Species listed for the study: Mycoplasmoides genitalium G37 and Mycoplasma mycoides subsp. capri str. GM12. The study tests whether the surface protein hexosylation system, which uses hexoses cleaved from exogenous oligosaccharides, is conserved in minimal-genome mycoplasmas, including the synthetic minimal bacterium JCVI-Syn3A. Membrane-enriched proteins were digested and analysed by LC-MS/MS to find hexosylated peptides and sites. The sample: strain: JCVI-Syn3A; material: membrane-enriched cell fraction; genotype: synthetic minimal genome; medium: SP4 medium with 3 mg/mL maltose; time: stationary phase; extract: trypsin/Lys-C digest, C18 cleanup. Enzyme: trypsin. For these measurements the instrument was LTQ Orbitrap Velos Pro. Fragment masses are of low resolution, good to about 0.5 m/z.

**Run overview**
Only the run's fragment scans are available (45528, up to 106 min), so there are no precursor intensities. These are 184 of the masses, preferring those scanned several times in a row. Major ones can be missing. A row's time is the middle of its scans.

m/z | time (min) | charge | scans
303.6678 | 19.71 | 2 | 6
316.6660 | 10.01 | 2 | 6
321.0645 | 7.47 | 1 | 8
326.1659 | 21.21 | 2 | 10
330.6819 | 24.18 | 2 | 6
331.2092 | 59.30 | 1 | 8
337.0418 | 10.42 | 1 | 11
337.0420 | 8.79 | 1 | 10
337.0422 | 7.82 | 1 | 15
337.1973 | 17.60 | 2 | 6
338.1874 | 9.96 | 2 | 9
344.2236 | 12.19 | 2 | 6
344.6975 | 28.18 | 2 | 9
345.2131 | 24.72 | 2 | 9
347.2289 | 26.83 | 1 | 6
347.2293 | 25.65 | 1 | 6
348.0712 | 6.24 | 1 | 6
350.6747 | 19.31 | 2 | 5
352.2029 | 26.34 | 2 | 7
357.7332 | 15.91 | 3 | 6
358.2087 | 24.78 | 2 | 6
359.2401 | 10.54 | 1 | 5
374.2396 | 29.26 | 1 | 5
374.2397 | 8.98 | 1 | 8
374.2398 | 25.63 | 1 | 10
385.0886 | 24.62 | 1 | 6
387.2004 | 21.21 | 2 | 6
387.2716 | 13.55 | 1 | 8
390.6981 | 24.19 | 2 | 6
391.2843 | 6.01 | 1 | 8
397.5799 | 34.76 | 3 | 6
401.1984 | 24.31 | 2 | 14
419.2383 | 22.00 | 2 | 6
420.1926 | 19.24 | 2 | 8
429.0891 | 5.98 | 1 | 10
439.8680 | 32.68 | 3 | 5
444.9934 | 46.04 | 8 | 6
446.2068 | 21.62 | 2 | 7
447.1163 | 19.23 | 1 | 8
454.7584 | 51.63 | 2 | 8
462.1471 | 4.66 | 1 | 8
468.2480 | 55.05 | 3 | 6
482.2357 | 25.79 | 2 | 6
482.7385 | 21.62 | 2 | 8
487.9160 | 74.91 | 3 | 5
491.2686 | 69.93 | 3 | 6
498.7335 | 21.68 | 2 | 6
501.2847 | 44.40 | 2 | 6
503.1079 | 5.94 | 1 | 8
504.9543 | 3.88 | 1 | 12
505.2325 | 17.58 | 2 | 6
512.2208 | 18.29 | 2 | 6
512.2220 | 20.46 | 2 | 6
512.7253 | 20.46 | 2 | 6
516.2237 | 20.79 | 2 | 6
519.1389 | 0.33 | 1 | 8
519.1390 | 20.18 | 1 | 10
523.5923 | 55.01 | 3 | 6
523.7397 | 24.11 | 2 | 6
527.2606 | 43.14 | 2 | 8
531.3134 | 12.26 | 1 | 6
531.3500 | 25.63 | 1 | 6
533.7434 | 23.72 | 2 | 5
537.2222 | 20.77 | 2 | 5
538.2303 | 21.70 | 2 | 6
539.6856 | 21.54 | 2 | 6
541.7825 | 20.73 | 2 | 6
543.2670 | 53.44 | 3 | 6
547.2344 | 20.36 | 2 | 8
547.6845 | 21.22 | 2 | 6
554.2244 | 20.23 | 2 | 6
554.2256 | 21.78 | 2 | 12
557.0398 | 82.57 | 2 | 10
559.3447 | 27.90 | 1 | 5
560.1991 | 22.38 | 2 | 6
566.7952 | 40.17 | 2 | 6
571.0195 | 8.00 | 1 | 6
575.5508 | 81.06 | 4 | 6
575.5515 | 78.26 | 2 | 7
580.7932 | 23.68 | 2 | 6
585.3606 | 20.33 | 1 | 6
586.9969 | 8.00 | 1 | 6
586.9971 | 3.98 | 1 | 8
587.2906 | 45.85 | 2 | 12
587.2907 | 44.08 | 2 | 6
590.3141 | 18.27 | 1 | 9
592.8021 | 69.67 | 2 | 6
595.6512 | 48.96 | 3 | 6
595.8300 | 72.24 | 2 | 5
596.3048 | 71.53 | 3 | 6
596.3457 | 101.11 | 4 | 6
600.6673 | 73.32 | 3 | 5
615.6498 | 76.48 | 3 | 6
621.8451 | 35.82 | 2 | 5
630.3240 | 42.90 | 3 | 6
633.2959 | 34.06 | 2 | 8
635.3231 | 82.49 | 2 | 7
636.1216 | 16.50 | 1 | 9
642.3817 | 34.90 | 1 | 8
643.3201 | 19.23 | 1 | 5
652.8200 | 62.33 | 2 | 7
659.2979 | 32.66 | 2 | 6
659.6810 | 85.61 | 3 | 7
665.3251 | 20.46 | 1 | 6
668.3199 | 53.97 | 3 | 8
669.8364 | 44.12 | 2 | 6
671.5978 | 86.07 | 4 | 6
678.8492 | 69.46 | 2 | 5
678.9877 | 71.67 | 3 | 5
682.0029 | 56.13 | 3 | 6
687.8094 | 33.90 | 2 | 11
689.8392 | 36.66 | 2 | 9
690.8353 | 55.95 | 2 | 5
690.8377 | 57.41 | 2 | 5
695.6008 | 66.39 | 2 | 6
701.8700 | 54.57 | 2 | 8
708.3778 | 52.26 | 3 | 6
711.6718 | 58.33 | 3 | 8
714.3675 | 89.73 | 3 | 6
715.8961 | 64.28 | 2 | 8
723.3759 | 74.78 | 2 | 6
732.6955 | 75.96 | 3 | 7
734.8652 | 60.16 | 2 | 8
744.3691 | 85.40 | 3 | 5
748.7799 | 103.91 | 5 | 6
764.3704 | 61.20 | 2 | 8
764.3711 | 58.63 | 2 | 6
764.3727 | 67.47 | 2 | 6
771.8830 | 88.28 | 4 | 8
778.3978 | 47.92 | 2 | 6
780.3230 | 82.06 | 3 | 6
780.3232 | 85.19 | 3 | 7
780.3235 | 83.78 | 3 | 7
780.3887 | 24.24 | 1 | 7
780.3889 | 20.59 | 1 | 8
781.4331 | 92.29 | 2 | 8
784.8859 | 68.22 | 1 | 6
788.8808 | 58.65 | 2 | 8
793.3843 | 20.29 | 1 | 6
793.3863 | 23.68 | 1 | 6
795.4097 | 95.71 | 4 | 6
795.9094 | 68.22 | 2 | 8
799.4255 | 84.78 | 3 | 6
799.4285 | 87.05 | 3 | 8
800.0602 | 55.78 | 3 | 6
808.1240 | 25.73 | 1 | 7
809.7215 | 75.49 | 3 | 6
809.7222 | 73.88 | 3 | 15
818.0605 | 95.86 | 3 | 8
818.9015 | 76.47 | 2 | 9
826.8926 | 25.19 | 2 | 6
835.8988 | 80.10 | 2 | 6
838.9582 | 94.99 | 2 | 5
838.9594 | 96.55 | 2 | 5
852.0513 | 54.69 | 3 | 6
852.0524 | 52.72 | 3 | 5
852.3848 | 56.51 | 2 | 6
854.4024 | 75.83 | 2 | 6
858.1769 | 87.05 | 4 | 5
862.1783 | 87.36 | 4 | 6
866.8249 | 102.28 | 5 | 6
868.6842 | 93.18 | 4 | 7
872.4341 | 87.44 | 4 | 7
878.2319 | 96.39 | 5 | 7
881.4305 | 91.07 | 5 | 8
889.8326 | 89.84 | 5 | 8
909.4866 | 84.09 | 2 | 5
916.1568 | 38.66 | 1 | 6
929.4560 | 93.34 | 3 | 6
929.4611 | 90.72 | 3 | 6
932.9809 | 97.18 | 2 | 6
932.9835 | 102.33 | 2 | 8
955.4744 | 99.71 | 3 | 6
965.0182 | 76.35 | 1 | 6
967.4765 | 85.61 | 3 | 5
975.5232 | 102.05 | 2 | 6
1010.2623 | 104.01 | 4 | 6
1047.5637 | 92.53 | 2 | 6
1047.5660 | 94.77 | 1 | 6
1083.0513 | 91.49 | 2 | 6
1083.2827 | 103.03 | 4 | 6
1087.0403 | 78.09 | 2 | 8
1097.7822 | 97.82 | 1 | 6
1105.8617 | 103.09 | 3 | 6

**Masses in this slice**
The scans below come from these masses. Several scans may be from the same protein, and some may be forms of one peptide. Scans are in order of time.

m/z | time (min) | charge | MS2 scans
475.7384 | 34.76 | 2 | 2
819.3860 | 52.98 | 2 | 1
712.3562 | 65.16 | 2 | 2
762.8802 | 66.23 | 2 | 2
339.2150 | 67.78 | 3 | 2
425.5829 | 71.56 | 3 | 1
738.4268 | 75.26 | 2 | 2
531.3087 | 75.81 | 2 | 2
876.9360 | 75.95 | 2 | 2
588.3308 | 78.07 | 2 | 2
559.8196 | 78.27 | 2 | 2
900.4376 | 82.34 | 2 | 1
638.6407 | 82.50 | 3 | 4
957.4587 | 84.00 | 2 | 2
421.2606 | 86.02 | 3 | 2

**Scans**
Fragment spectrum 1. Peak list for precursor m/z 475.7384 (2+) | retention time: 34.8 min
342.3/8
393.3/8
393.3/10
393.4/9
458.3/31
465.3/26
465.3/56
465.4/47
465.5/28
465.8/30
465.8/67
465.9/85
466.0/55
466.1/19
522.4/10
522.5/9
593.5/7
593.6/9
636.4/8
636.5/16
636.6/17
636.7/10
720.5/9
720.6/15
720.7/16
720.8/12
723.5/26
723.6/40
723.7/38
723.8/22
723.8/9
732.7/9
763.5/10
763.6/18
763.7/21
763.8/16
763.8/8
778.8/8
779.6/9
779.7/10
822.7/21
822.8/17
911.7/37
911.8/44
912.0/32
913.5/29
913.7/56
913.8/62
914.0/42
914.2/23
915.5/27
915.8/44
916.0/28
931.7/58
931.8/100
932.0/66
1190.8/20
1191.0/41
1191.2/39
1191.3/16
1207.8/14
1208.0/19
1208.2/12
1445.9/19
Peak assignments: 393.3 is y3; 522.4 is y4; 636.5 is y5; 723.6 is y6
Sequence: AGVSNEAFR
Confidence in the match: moderate, 80%

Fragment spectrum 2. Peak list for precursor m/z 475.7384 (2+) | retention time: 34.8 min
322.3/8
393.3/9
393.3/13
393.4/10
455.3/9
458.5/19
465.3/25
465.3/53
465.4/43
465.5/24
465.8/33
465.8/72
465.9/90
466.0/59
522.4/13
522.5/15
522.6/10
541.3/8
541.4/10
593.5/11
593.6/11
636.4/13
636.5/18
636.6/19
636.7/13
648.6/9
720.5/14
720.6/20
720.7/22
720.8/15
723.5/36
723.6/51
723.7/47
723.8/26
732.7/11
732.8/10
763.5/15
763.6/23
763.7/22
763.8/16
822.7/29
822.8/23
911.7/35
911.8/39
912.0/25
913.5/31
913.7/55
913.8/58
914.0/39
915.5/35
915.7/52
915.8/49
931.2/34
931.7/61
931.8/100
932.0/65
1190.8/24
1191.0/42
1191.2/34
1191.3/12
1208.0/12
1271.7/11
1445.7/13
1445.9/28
Peak assignments: 322.3 is y2; 393.3 is y3; 522.5 is y4; 636.6 is y5; 723.6 is y6; 822.7 is y7; 541.4 is b6-17
Sequence: AGVSNEAFR
Confidence in the match: high, 90%

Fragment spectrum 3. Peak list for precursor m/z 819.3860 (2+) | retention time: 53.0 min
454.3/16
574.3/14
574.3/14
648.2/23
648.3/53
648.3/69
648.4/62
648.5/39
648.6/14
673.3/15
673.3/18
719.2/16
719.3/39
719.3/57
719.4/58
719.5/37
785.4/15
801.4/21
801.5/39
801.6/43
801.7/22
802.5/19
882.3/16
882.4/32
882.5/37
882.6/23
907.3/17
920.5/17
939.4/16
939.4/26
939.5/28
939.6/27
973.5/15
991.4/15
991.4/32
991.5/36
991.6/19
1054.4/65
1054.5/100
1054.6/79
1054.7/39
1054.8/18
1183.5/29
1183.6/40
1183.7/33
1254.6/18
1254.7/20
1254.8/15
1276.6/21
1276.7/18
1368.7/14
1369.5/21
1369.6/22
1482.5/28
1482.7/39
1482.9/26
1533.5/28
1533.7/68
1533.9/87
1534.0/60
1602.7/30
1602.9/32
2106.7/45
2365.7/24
Peak assignments: 648.3 is y6; 719.4 is y7; 882.5 is y8; 939.5 is y9; 1368.7 is y13; 973.5 is b10-17
Sequence: GVIDAENGYAN[Deamidated]GISEK
Confidence in the match: moderate, 65%

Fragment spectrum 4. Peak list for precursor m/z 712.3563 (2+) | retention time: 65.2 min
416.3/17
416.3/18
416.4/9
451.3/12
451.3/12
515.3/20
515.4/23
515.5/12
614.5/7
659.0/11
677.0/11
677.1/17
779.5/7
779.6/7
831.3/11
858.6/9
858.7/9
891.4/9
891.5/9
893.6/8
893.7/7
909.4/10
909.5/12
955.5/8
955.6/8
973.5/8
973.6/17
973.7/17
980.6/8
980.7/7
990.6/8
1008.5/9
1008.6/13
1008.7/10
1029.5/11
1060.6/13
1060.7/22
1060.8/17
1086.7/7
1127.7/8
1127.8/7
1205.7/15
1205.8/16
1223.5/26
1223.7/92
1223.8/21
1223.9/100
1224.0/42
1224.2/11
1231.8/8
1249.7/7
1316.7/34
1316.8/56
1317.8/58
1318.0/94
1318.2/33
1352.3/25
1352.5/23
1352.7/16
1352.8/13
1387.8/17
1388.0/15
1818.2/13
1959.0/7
Peak assignments: 416.3 is y3; 515.4 is y4; 614.5 is y5; 858.6 is y7; 973.7 is y8; 1060.7 is y9; 1223.9 is y10; 451.3 is b4; 909.5 is b8; 1008.6 is b9; 1249.7 is b11; 955.6 is y8-18; 1205.7 is y10-18; 891.4 is b8-18; 990.6 is b9-18; 1231.8 is b11-18; 980.6 is a9
Sequence: SIYSDDEVVQLR
Confidence in the match: high, 90%

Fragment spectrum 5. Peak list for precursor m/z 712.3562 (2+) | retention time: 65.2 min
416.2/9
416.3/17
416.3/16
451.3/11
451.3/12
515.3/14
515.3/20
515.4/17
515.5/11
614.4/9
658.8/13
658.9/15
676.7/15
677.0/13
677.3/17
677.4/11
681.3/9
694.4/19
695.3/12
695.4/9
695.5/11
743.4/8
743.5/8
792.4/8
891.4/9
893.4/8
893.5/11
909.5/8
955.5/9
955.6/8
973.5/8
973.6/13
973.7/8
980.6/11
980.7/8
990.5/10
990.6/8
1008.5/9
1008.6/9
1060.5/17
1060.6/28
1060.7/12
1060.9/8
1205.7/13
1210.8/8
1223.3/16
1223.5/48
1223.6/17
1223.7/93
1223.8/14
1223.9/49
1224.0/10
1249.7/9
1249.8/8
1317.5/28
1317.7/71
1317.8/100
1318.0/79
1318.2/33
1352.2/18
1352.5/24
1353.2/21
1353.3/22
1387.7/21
The same precursor as scan 4 and at about the same time. Shared peaks include that scan's b9, b11, y3, y4, y5, y8, y9 and y10.
Peak assignments: 416.3 is y3; 515.3 is y4; 614.4 is y5; 743.5 is y6; 973.6 is y8; 1060.6 is y9; 1223.7 is y10; 451.3 is b4; 681.3 is b6; 909.5 is b8; 1008.6 is b9; 1249.7 is b11; 955.5 is y8-18; 792.4 is b7-18; 891.4 is b8-18; 990.5 is b9-18
Sequence: SIYSDDEVVQLR
Confidence in the match: high, 90%

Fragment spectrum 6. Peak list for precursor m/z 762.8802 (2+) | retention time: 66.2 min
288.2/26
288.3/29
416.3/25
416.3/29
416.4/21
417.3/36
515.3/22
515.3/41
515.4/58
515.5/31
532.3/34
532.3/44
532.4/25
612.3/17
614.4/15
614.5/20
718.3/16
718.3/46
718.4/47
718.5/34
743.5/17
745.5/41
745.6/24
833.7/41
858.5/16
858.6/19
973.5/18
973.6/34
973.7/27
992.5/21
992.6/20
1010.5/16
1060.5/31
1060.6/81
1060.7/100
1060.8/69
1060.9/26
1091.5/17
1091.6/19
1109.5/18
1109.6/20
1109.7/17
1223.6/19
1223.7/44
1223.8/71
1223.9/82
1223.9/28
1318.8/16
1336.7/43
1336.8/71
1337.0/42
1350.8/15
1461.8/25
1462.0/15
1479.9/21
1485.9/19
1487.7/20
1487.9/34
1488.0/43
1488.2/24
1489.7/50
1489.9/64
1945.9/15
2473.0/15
Relative to scan 4, this peptide measures about 101.05 Da heavier. The peaks in common include that scan's y3, y4, y5, y7, y8, y9 and y10. Shifted by that mass: scan 4's b8 to 1010.5 (b9 here), b9 to 1109.6 (b10 here), b11 to 1350.8 (b12 here).
Peak assignments: 288.3 is y2; 416.3 is y3; 515.4 is y4; 614.5 is y5; 743.5 is y6; 858.6 is y7; 973.6 is y8; 1060.7 is y9; 1223.9 is y10; 612.3 is y10(2+); 1336.8 is y11; 1010.5 is b9; 1109.6 is b10; 1350.8 is b12; 1318.8 is y11-18; 992.5 is b9-18; 1091.6 is b10-18
Sequence: TSIYSDDEVVQLR
Confidence in the match: high, 90%

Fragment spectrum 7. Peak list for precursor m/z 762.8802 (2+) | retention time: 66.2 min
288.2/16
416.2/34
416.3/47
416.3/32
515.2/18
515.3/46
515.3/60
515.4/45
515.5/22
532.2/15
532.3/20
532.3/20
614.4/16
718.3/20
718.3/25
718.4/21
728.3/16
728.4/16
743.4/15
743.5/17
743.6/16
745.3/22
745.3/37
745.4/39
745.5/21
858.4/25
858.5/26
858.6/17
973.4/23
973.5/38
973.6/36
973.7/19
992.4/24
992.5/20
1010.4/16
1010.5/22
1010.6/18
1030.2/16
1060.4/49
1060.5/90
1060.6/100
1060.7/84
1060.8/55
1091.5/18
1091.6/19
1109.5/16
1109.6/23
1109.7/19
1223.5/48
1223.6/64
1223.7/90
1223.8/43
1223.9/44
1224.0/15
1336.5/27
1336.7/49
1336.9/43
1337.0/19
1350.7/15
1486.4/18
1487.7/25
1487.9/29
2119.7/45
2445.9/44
Same precursor as scan 6 and at about the same time. Recurring here: scan 6's y4, y5, y6, y7, y8, y9, y10 and y11.
Peak assignments: 288.2 is y2; 416.3 is y3; 515.3 is y4; 614.4 is y5; 743.5 is y6; 858.5 is y7; 973.5 is y8; 1060.6 is y9; 1223.7 is y10; 1336.7 is y11; 1010.5 is b9; 1109.6 is b10; 1350.7 is b12; 992.4 is b9-18; 1091.6 is b10-18
Sequence: TSIYSDDEVVQLR
Confidence in the match: very high, 99%

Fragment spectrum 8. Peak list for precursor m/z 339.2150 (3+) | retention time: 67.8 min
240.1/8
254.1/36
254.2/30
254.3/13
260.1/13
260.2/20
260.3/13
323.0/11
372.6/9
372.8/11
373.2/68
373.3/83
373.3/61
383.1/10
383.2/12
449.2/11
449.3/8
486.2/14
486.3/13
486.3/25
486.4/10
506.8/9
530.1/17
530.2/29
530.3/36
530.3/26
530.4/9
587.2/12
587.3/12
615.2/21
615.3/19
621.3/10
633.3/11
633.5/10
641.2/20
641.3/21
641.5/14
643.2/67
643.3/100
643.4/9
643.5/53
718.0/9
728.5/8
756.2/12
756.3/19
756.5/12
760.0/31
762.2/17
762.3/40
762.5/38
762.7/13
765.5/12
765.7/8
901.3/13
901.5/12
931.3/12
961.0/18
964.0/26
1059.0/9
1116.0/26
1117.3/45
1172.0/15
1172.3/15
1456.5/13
Peak assignments: 260.2 is y2; 373.3 is y3; 486.3 is y4; 633.3 is y5; 762.3 is y6; 254.1 is b2; 383.2 is b3; 530.3 is b4; 643.3 is b5; 756.3 is b6; 728.5 is a6
Sequence: RPEFILLK
Confidence in the match: very high, 99%

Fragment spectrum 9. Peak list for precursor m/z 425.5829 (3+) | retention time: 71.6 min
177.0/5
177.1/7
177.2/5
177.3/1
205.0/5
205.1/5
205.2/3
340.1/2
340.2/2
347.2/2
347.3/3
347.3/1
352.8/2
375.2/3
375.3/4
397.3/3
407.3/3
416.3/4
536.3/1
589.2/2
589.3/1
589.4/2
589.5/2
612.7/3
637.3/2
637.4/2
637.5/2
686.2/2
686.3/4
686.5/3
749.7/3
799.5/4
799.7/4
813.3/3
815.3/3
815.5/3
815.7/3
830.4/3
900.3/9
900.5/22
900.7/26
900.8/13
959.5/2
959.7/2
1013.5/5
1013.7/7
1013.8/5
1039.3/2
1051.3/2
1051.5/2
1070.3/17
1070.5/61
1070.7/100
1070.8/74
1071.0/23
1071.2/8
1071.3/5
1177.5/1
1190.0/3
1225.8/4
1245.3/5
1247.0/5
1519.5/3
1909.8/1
Peak assignments: 686.3 is y6; 799.5 is y7; 900.7 is y8; 1013.7 is y9; 1070.7 is y10; 205.1 is b2; 375.3 is b4; 589.4 is b6; 416.3 is b9(2+); 407.3 is b9-18(2+); 177.1 is a2; 347.3 is a4
Sequence: GFGITLGNAIRR
Confidence in the match: moderate, 75%
Could also be: GFGITLGNALRR [very low, 15%]
The sequence fits with Ile and with Leu.

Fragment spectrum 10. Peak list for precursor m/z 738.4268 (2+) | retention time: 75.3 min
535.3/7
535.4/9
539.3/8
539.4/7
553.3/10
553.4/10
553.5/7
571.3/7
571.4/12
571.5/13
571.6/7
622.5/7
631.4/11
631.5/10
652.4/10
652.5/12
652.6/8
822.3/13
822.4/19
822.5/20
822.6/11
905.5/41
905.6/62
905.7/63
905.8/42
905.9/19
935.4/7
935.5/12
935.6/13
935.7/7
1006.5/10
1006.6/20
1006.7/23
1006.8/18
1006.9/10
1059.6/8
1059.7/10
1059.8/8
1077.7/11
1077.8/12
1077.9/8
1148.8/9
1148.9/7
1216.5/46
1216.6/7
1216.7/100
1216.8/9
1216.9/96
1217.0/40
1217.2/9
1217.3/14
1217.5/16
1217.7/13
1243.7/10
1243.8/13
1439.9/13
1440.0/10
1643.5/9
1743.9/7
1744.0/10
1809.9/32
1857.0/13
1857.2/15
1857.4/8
Peak assignments: 905.7 is y9; 1006.7 is y10; 1077.8 is y11; 539.3 is y11(2+); 1148.8 is y12; 631.4 is y13(2+); 571.5 is b6; 1216.7 is b13; 1059.7 is y11-18; 1243.8 is y13-18; 622.5 is y13-18(2+); 553.3 is b6-18
Sequence: TLLAATPGASVYAIK
Confidence in the match: high, 90%

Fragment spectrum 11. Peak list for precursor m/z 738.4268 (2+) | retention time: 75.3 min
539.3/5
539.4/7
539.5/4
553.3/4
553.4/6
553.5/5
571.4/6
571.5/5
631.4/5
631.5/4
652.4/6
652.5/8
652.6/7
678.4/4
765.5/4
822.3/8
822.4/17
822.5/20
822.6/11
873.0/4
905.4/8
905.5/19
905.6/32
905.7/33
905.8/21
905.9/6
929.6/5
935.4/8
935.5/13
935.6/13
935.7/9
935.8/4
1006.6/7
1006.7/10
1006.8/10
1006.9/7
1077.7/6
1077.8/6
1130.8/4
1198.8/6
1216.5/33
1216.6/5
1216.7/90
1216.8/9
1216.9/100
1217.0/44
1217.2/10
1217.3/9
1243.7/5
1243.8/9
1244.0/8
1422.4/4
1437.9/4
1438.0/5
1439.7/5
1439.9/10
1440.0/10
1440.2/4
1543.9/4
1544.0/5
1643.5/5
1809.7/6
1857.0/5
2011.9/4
The same precursor as scan 10 and at about the same time. Shared peaks include scan 10's b6, b13, y9, y10, y11, y11(2+) and y13(2+).
Peak assignments: 905.7 is y9; 1006.8 is y10; 1077.7 is y11; 539.4 is y11(2+); 631.4 is y13(2+); 571.4 is b6; 1216.9 is b13; 1130.8 is y12-18; 1243.8 is y13-18; 553.4 is b6-18; 1198.8 is b13-18
Sequence: TLLAATPGASVYAIK
Confidence in the match: high, 90%

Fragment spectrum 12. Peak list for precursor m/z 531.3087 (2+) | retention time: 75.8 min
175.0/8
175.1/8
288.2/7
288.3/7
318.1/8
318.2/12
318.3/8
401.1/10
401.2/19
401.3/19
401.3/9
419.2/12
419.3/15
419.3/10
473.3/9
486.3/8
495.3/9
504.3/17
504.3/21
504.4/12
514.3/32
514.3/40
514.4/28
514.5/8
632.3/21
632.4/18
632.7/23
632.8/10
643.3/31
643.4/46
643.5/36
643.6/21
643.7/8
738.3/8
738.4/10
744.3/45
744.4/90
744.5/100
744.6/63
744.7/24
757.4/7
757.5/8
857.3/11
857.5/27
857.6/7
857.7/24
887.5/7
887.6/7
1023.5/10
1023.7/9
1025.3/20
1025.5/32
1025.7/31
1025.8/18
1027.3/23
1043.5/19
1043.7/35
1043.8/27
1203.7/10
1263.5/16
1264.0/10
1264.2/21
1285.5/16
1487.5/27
Peak assignments: 175.0 is y1; 288.3 is y2; 473.3 is y4; 643.4 is y6; 744.5 is y7; 857.5 is y8; 318.2 is b3; 419.3 is b4; 887.5 is b9; 401.2 is b4-18; 514.3 is b5-18; 757.5 is b8-17; 504.3 is a5
Sequence: FGITLGNAIR
Confidence in the match: high, 95%
Could also be: FGITLGNALR [very low, 5%]
The sequence fits with Ile and with Leu.

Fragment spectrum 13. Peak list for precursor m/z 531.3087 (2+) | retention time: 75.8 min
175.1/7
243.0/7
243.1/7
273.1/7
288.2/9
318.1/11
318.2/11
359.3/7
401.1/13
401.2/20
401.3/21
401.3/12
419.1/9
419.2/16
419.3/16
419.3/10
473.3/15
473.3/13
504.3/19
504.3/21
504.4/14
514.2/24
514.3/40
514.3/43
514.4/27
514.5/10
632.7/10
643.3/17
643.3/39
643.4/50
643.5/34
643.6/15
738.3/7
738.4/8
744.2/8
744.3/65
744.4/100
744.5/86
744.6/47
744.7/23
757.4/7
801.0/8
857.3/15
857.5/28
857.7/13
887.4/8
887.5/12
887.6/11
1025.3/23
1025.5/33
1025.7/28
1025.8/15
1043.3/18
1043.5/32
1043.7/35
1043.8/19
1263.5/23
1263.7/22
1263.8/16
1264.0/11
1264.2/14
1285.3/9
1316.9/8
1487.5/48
The same precursor as scan 12 and at about the same time. Recurring here: that scan's b4, b9, y1, y2, y4, y6, y7 and y8.
Peak assignments: 175.1 is y1; 288.2 is y2; 359.3 is y3; 473.3 is y4; 643.4 is y6; 744.4 is y7; 857.5 is y8; 318.1 is b3; 419.2 is b4; 887.5 is b9; 401.3 is b4-18; 514.3 is b5-18; 757.4 is b8-17; 504.3 is a5
Sequence: FGITLGNAIR
Confidence in the match: high, 95%
Could also be: FGITLGNALR [very low, 5%]
The sequence fits with Ile and with Leu.

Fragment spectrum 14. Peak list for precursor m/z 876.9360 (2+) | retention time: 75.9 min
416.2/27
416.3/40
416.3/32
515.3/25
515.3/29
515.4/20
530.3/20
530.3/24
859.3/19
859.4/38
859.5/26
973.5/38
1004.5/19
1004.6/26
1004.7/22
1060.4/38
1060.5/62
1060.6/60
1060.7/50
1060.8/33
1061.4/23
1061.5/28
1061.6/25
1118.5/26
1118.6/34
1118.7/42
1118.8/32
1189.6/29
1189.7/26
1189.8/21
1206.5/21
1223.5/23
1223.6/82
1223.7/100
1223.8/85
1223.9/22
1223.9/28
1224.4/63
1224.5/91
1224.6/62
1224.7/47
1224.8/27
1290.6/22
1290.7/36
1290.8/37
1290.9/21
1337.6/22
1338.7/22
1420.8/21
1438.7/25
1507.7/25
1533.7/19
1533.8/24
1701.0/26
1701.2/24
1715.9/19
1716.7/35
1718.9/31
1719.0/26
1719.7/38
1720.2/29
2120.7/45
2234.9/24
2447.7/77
Relative to scan 6, the neutral mass is about 228.11 Da heavier. Shared peaks include that scan's y3, y4, y8, y9 and y10. Moved by the same mass: that scan's b10 to 1337.6 (b12 here).
Peak assignments: 416.3 is y3; 515.3 is y4; 973.5 is y8; 1060.5 is y9; 1223.7 is y10; 530.3 is b5; 1337.6 is b12; 1206.5 is y10-17; 1507.7 is y13-17; 1338.7 is b12 M+1
Sequence: IDTSIYSDDEVVQLR
Confidence in the match: high, 90%

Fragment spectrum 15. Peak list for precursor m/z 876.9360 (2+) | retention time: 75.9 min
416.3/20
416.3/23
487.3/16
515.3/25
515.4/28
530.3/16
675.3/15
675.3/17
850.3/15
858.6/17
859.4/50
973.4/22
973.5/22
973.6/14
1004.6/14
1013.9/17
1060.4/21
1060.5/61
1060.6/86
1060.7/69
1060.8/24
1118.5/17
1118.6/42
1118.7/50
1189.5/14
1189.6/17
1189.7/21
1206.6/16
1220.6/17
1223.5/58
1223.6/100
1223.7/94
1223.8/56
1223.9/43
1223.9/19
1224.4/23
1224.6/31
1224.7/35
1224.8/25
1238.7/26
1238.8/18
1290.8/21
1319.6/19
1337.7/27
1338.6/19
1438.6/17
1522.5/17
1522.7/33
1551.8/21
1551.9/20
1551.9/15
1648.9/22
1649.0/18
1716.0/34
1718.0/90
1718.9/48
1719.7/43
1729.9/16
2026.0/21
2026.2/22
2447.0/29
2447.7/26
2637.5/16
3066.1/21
The same precursor as scan 14 and at about the same time. The peaks in common include that scan's b5, b12, y3, y4, y8, y9 and y10.
Peak assignments: 416.3 is y3; 515.4 is y4; 858.6 is y7; 973.4 is y8; 487.3 is y8(2+); 1060.6 is y9; 1223.6 is y10; 530.3 is b5; 1238.7 is b11; 1337.7 is b12; 1206.6 is y10-17; 675.3 is b6-18; 1220.6 is b11-18; 1319.6 is b12-18 or y11-17; 1338.6 is b12 M+1
Sequence: IDTSIYSDDEVVQLR
Confidence in the match: high, 90%

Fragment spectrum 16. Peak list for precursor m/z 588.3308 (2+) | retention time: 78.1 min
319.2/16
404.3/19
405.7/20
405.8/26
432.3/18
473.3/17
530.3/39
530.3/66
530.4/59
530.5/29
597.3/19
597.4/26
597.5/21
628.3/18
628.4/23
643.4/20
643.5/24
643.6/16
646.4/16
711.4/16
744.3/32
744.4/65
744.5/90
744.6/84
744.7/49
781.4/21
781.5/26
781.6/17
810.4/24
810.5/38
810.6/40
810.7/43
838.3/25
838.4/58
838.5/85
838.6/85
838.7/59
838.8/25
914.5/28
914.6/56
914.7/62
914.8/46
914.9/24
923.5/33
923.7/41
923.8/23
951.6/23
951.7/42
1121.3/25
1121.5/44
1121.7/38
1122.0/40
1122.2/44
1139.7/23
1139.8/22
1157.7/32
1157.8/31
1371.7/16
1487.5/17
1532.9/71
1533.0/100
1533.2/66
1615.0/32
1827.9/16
Peak assignments: 473.3 is y4; 530.3 is y5; 643.5 is y6; 744.5 is y7; 914.7 is y9; 319.2 is b3; 432.3 is b4; 646.4 is b6; 628.4 is b6-18; 404.3 is a4
Sequence: [Carbamidomethyl]-GFGITLGNAIR
Confidence in the match: very low, 35%

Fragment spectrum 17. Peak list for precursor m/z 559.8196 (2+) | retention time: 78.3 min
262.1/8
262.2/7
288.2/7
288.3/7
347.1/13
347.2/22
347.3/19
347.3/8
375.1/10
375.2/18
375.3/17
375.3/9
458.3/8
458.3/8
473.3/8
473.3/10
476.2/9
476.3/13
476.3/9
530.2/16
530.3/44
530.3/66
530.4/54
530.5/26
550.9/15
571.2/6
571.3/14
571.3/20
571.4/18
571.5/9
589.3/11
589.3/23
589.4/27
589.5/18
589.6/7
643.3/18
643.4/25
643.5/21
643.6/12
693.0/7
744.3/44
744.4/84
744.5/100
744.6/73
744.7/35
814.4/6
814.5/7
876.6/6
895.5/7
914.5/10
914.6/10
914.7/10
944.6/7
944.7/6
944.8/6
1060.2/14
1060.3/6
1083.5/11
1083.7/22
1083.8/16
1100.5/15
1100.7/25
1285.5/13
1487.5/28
Compared with scan 12, this peptide measures about 57.02 Da heavier. Recurring here: scan 12's y2, y4, y6 and y7. Shifted by that mass: scan 12's b3 to 375.2 (b4 here), b4 to 476.3 (b5 here), b9 to 944.6 (b10 here), y8 to 914.6 (y9 here).
Peak assignments: 288.2 is y2; 473.3 is y4; 530.3 is y5; 643.4 is y6; 744.5 is y7; 914.6 is y9; 262.1 is b3; 375.2 is b4; 476.3 is b5; 589.4 is b6; 944.6 is b10; 458.3 is b5-18; 571.3 is b6-18; 814.5 is b9-17; 347.2 is a4; 550.9 is precursor-18(2+)
Sequence: GFGITLGNAIR
Confidence in the match: high, 85%
Could also be: GFGITLGNALR [very low, 15%]
The sequence fits with Ile and with Leu.

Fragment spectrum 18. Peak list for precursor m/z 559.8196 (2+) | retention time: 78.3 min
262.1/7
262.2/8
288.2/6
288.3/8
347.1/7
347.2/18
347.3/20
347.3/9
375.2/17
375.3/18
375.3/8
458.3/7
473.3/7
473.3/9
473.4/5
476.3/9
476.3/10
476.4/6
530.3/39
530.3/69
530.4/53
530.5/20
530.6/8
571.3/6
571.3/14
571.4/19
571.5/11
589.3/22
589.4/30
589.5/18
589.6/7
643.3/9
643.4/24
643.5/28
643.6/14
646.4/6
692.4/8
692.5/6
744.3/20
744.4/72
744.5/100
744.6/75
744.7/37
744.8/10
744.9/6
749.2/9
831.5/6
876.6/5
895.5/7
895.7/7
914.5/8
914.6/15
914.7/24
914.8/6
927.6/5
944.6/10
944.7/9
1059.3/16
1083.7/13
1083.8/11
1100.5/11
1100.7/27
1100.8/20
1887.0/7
The same precursor as scan 17 and at about the same time. Recurring here: that scan's b6, b10, y2, y4, y5, y6, y7 and y9.
Peak assignments: 288.3 is y2; 473.3 is y4; 530.3 is y5; 643.5 is y6; 744.5 is y7; 914.7 is y9; 262.2 is b3; 375.3 is b4; 476.3 is b5; 589.4 is b6; 646.4 is b7; 831.5 is b9; 944.6 is b10; 458.3 is b5-18; 571.4 is b6-18; 927.6 is b10-17; 347.3 is a4
Sequence: GFGITLGNAIR
Confidence in the match: high, 85%
Could also be: GFGITLGNALR [very low, 15%]
The sequence fits with Ile and with Leu.

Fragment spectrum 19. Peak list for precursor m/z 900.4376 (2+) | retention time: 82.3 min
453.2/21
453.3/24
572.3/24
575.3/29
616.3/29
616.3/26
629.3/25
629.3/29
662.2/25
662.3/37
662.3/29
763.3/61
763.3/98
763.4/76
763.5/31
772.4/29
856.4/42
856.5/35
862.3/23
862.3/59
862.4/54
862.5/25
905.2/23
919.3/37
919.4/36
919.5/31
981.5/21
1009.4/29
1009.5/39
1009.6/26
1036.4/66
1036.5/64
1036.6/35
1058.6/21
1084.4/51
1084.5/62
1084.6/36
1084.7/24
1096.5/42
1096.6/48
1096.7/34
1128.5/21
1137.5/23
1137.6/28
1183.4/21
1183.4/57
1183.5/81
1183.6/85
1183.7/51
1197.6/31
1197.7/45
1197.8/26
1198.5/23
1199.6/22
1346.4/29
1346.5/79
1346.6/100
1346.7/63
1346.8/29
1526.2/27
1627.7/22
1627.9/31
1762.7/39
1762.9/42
Peak assignments: 572.3 is y5; 629.3 is y6; 856.4 is y8; 1084.5 is y10; 1197.7 is y11; 1058.6 is b9; 575.3 is a5
Sequence: VDC[Carbamidomethyl]DIIDLNLGC[Carbamidomethyl]PAPK
Confidence in the match: moderate, 75%

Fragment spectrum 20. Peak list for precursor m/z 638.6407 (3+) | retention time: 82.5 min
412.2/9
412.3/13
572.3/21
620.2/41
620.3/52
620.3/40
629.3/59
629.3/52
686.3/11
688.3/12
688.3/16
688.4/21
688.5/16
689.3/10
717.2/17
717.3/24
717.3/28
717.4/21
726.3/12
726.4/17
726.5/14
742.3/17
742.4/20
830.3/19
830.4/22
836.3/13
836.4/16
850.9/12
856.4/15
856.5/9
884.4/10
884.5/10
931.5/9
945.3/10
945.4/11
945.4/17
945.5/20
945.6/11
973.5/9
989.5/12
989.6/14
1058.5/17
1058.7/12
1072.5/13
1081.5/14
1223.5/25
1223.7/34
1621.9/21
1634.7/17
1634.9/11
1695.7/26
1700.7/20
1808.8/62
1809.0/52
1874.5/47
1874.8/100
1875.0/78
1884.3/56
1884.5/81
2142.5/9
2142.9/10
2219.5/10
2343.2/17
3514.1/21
Peak assignments: 412.3 is y4; 572.3 is y5; 629.3 is y6; 742.4 is y7; 856.4 is y8; 1700.7 is y15; 850.9 is y15(2+); 717.3 is b6; 830.4 is b7; 945.5 is b8; 1058.5 is b9; 836.3 is b15(2+); 884.5 is b16(2+)
Sequence: NVDC[Carbamidomethyl]DIIDLNLGC[Carbamidomethyl]PAPK
Confidence in the match: high, 90%

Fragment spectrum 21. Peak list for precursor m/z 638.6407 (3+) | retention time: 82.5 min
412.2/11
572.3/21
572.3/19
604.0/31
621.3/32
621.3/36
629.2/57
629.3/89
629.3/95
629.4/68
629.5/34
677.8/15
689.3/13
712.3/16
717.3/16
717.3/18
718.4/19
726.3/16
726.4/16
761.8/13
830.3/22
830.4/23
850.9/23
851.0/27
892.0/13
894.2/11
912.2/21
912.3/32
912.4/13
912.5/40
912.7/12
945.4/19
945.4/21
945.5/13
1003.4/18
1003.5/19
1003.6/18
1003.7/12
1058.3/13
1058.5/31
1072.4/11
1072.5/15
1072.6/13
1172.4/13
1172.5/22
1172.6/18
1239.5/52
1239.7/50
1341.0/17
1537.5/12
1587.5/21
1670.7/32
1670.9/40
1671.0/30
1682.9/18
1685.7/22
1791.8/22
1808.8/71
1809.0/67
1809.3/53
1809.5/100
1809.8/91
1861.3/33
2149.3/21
The same precursor as scan 20 and at about the same time. The peaks in common include that scan's b6, b7, b8, b9, y4, y5, y6 and y15(2+).
Peak assignments: 412.2 is y4; 572.3 is y5; 629.3 is y6; 851.0 is y15(2+); 604.0 is b5; 717.3 is b6; 830.4 is b7; 945.4 is b8; 1058.5 is b9; 1172.5 is b10; 1670.9 is b15; 1682.9 is y15-18; 689.3 is a6
Sequence: NVDC[Carbamidomethyl]DIIDLNLGC[Carbamidomethyl]PAPK
Confidence in the match: high, 90%

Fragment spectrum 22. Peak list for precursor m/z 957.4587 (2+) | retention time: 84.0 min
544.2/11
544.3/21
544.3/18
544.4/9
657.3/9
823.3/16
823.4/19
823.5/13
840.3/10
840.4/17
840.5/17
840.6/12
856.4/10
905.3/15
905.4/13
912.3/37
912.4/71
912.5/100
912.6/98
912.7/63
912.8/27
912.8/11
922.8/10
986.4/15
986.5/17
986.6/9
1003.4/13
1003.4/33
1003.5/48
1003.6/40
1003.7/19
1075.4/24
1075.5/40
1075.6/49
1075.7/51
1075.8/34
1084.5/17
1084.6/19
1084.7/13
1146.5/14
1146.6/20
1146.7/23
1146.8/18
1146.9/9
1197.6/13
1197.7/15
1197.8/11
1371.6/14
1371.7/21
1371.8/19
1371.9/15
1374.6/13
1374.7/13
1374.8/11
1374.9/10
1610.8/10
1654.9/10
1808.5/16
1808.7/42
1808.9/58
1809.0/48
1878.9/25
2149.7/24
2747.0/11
Peak assignments: 856.4 is y8; 1084.6 is y10; 1197.7 is y11
Sequence: NVDC[Carbamidomethyl]DIIDLNLGC[Carbamidomethyl]PAPK
Confidence in the match: low, 60%

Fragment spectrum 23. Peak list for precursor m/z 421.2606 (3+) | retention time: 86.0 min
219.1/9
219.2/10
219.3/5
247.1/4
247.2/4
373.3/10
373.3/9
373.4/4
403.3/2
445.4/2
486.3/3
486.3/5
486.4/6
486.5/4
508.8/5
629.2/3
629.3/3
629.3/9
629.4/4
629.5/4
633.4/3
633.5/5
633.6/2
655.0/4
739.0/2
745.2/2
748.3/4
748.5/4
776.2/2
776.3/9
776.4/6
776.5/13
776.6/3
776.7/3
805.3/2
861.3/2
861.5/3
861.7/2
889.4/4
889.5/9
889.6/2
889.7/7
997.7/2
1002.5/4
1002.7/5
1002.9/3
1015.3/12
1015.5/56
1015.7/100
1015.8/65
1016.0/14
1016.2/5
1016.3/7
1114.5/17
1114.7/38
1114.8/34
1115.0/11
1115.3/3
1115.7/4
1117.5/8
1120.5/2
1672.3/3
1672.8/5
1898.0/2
Against scan 8, this peptide measures about 246.14 Da heavier. The peaks in common include that scan's y3, y4 and y5. Moved by the same mass: that scan's b3 to 629.3 (b5 here), b4 to 776.5 (b6 here), b5 to 889.5 (b7 here), b6 to 1002.7 (b8 here).
Peak assignments: 373.3 is y3; 486.4 is y4; 633.5 is y5; 1015.7 is y8; 1114.7 is y9; 247.1 is b2; 403.3 is b3; 629.3 is b5; 776.5 is b6; 889.5 is b7; 1002.7 is b8; 997.7 is y8-18; 219.2 is a2
Sequence: FVRPEFILLK
Confidence in the match: very high, 99%

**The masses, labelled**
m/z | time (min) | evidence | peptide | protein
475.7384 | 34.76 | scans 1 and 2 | AGVSNEAFR | tRNA-dihydrouridine synthase (A0AAE2EIX4)
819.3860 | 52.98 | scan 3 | GVIDAENGYAN[Deamidated]GISEK (uncertain) | msrA, if the peptide is right
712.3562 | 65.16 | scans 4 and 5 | SIYSDDEVVQLR | rpoA
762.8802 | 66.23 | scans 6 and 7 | TSIYSDDEVVQLR | rpoA
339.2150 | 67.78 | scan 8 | RPEFILLK | rpoA
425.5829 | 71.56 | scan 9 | GFGITLGNAIRR (I or L uncertain) | rpoA
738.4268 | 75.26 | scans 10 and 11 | TLLAATPGASVYAIK | rpoA
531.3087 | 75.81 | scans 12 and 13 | FGITLGNAIR | rpoA
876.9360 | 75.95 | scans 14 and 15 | IDTSIYSDDEVVQLR | rpoA
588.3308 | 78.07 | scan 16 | [Carbamidomethyl]-GFGITLGNAIR (only a guess) | rpoA, if the peptide is right
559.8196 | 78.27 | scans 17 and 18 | GFGITLGNAIR | rpoA
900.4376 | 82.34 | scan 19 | VDC[Carbamidomethyl]DIIDLNLGC[Carbamidomethyl]PAPK (uncertain) | tRNA-dihydrouridine synthase (A0AAE2EIX4), if the peptide is right
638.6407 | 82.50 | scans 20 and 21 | NVDC[Carbamidomethyl]DIIDLNLGC[Carbamidomethyl]PAPK | tRNA-dihydrouridine synthase (A0AAE2EIX4)
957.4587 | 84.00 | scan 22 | NVDC[Carbamidomethyl]DIIDLNLGC[Carbamidomethyl]PAPK (uncertain) | tRNA-dihydrouridine synthase (A0AAE2EIX4), if the peptide is right
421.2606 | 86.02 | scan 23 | FVRPEFILLK | rpoA

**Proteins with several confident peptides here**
- Scans 2, 20 and 21: 2 peptides of tRNA-dihydrouridine synthase (TS59_0068, A0AAE2EIX4, Mycoplasma mycoides). These scans cover residues 18-26 and 89-105 of its 324 residues. Scans 1, 19 and 22 may belong here too.
- Scans 4, 5, 6, 7, 8, 9, 10, 11, 12, 13, 14, 15, 17, 18 and 23: 9 peptides of DNA-directed RNA polymerase subunit alpha (rpoA, Q6MSP9, Mycoplasma mycoides). These scans cover residues 4-13, 31-57 and 89-103 of its 317 residues. Scan 16 may belong here too.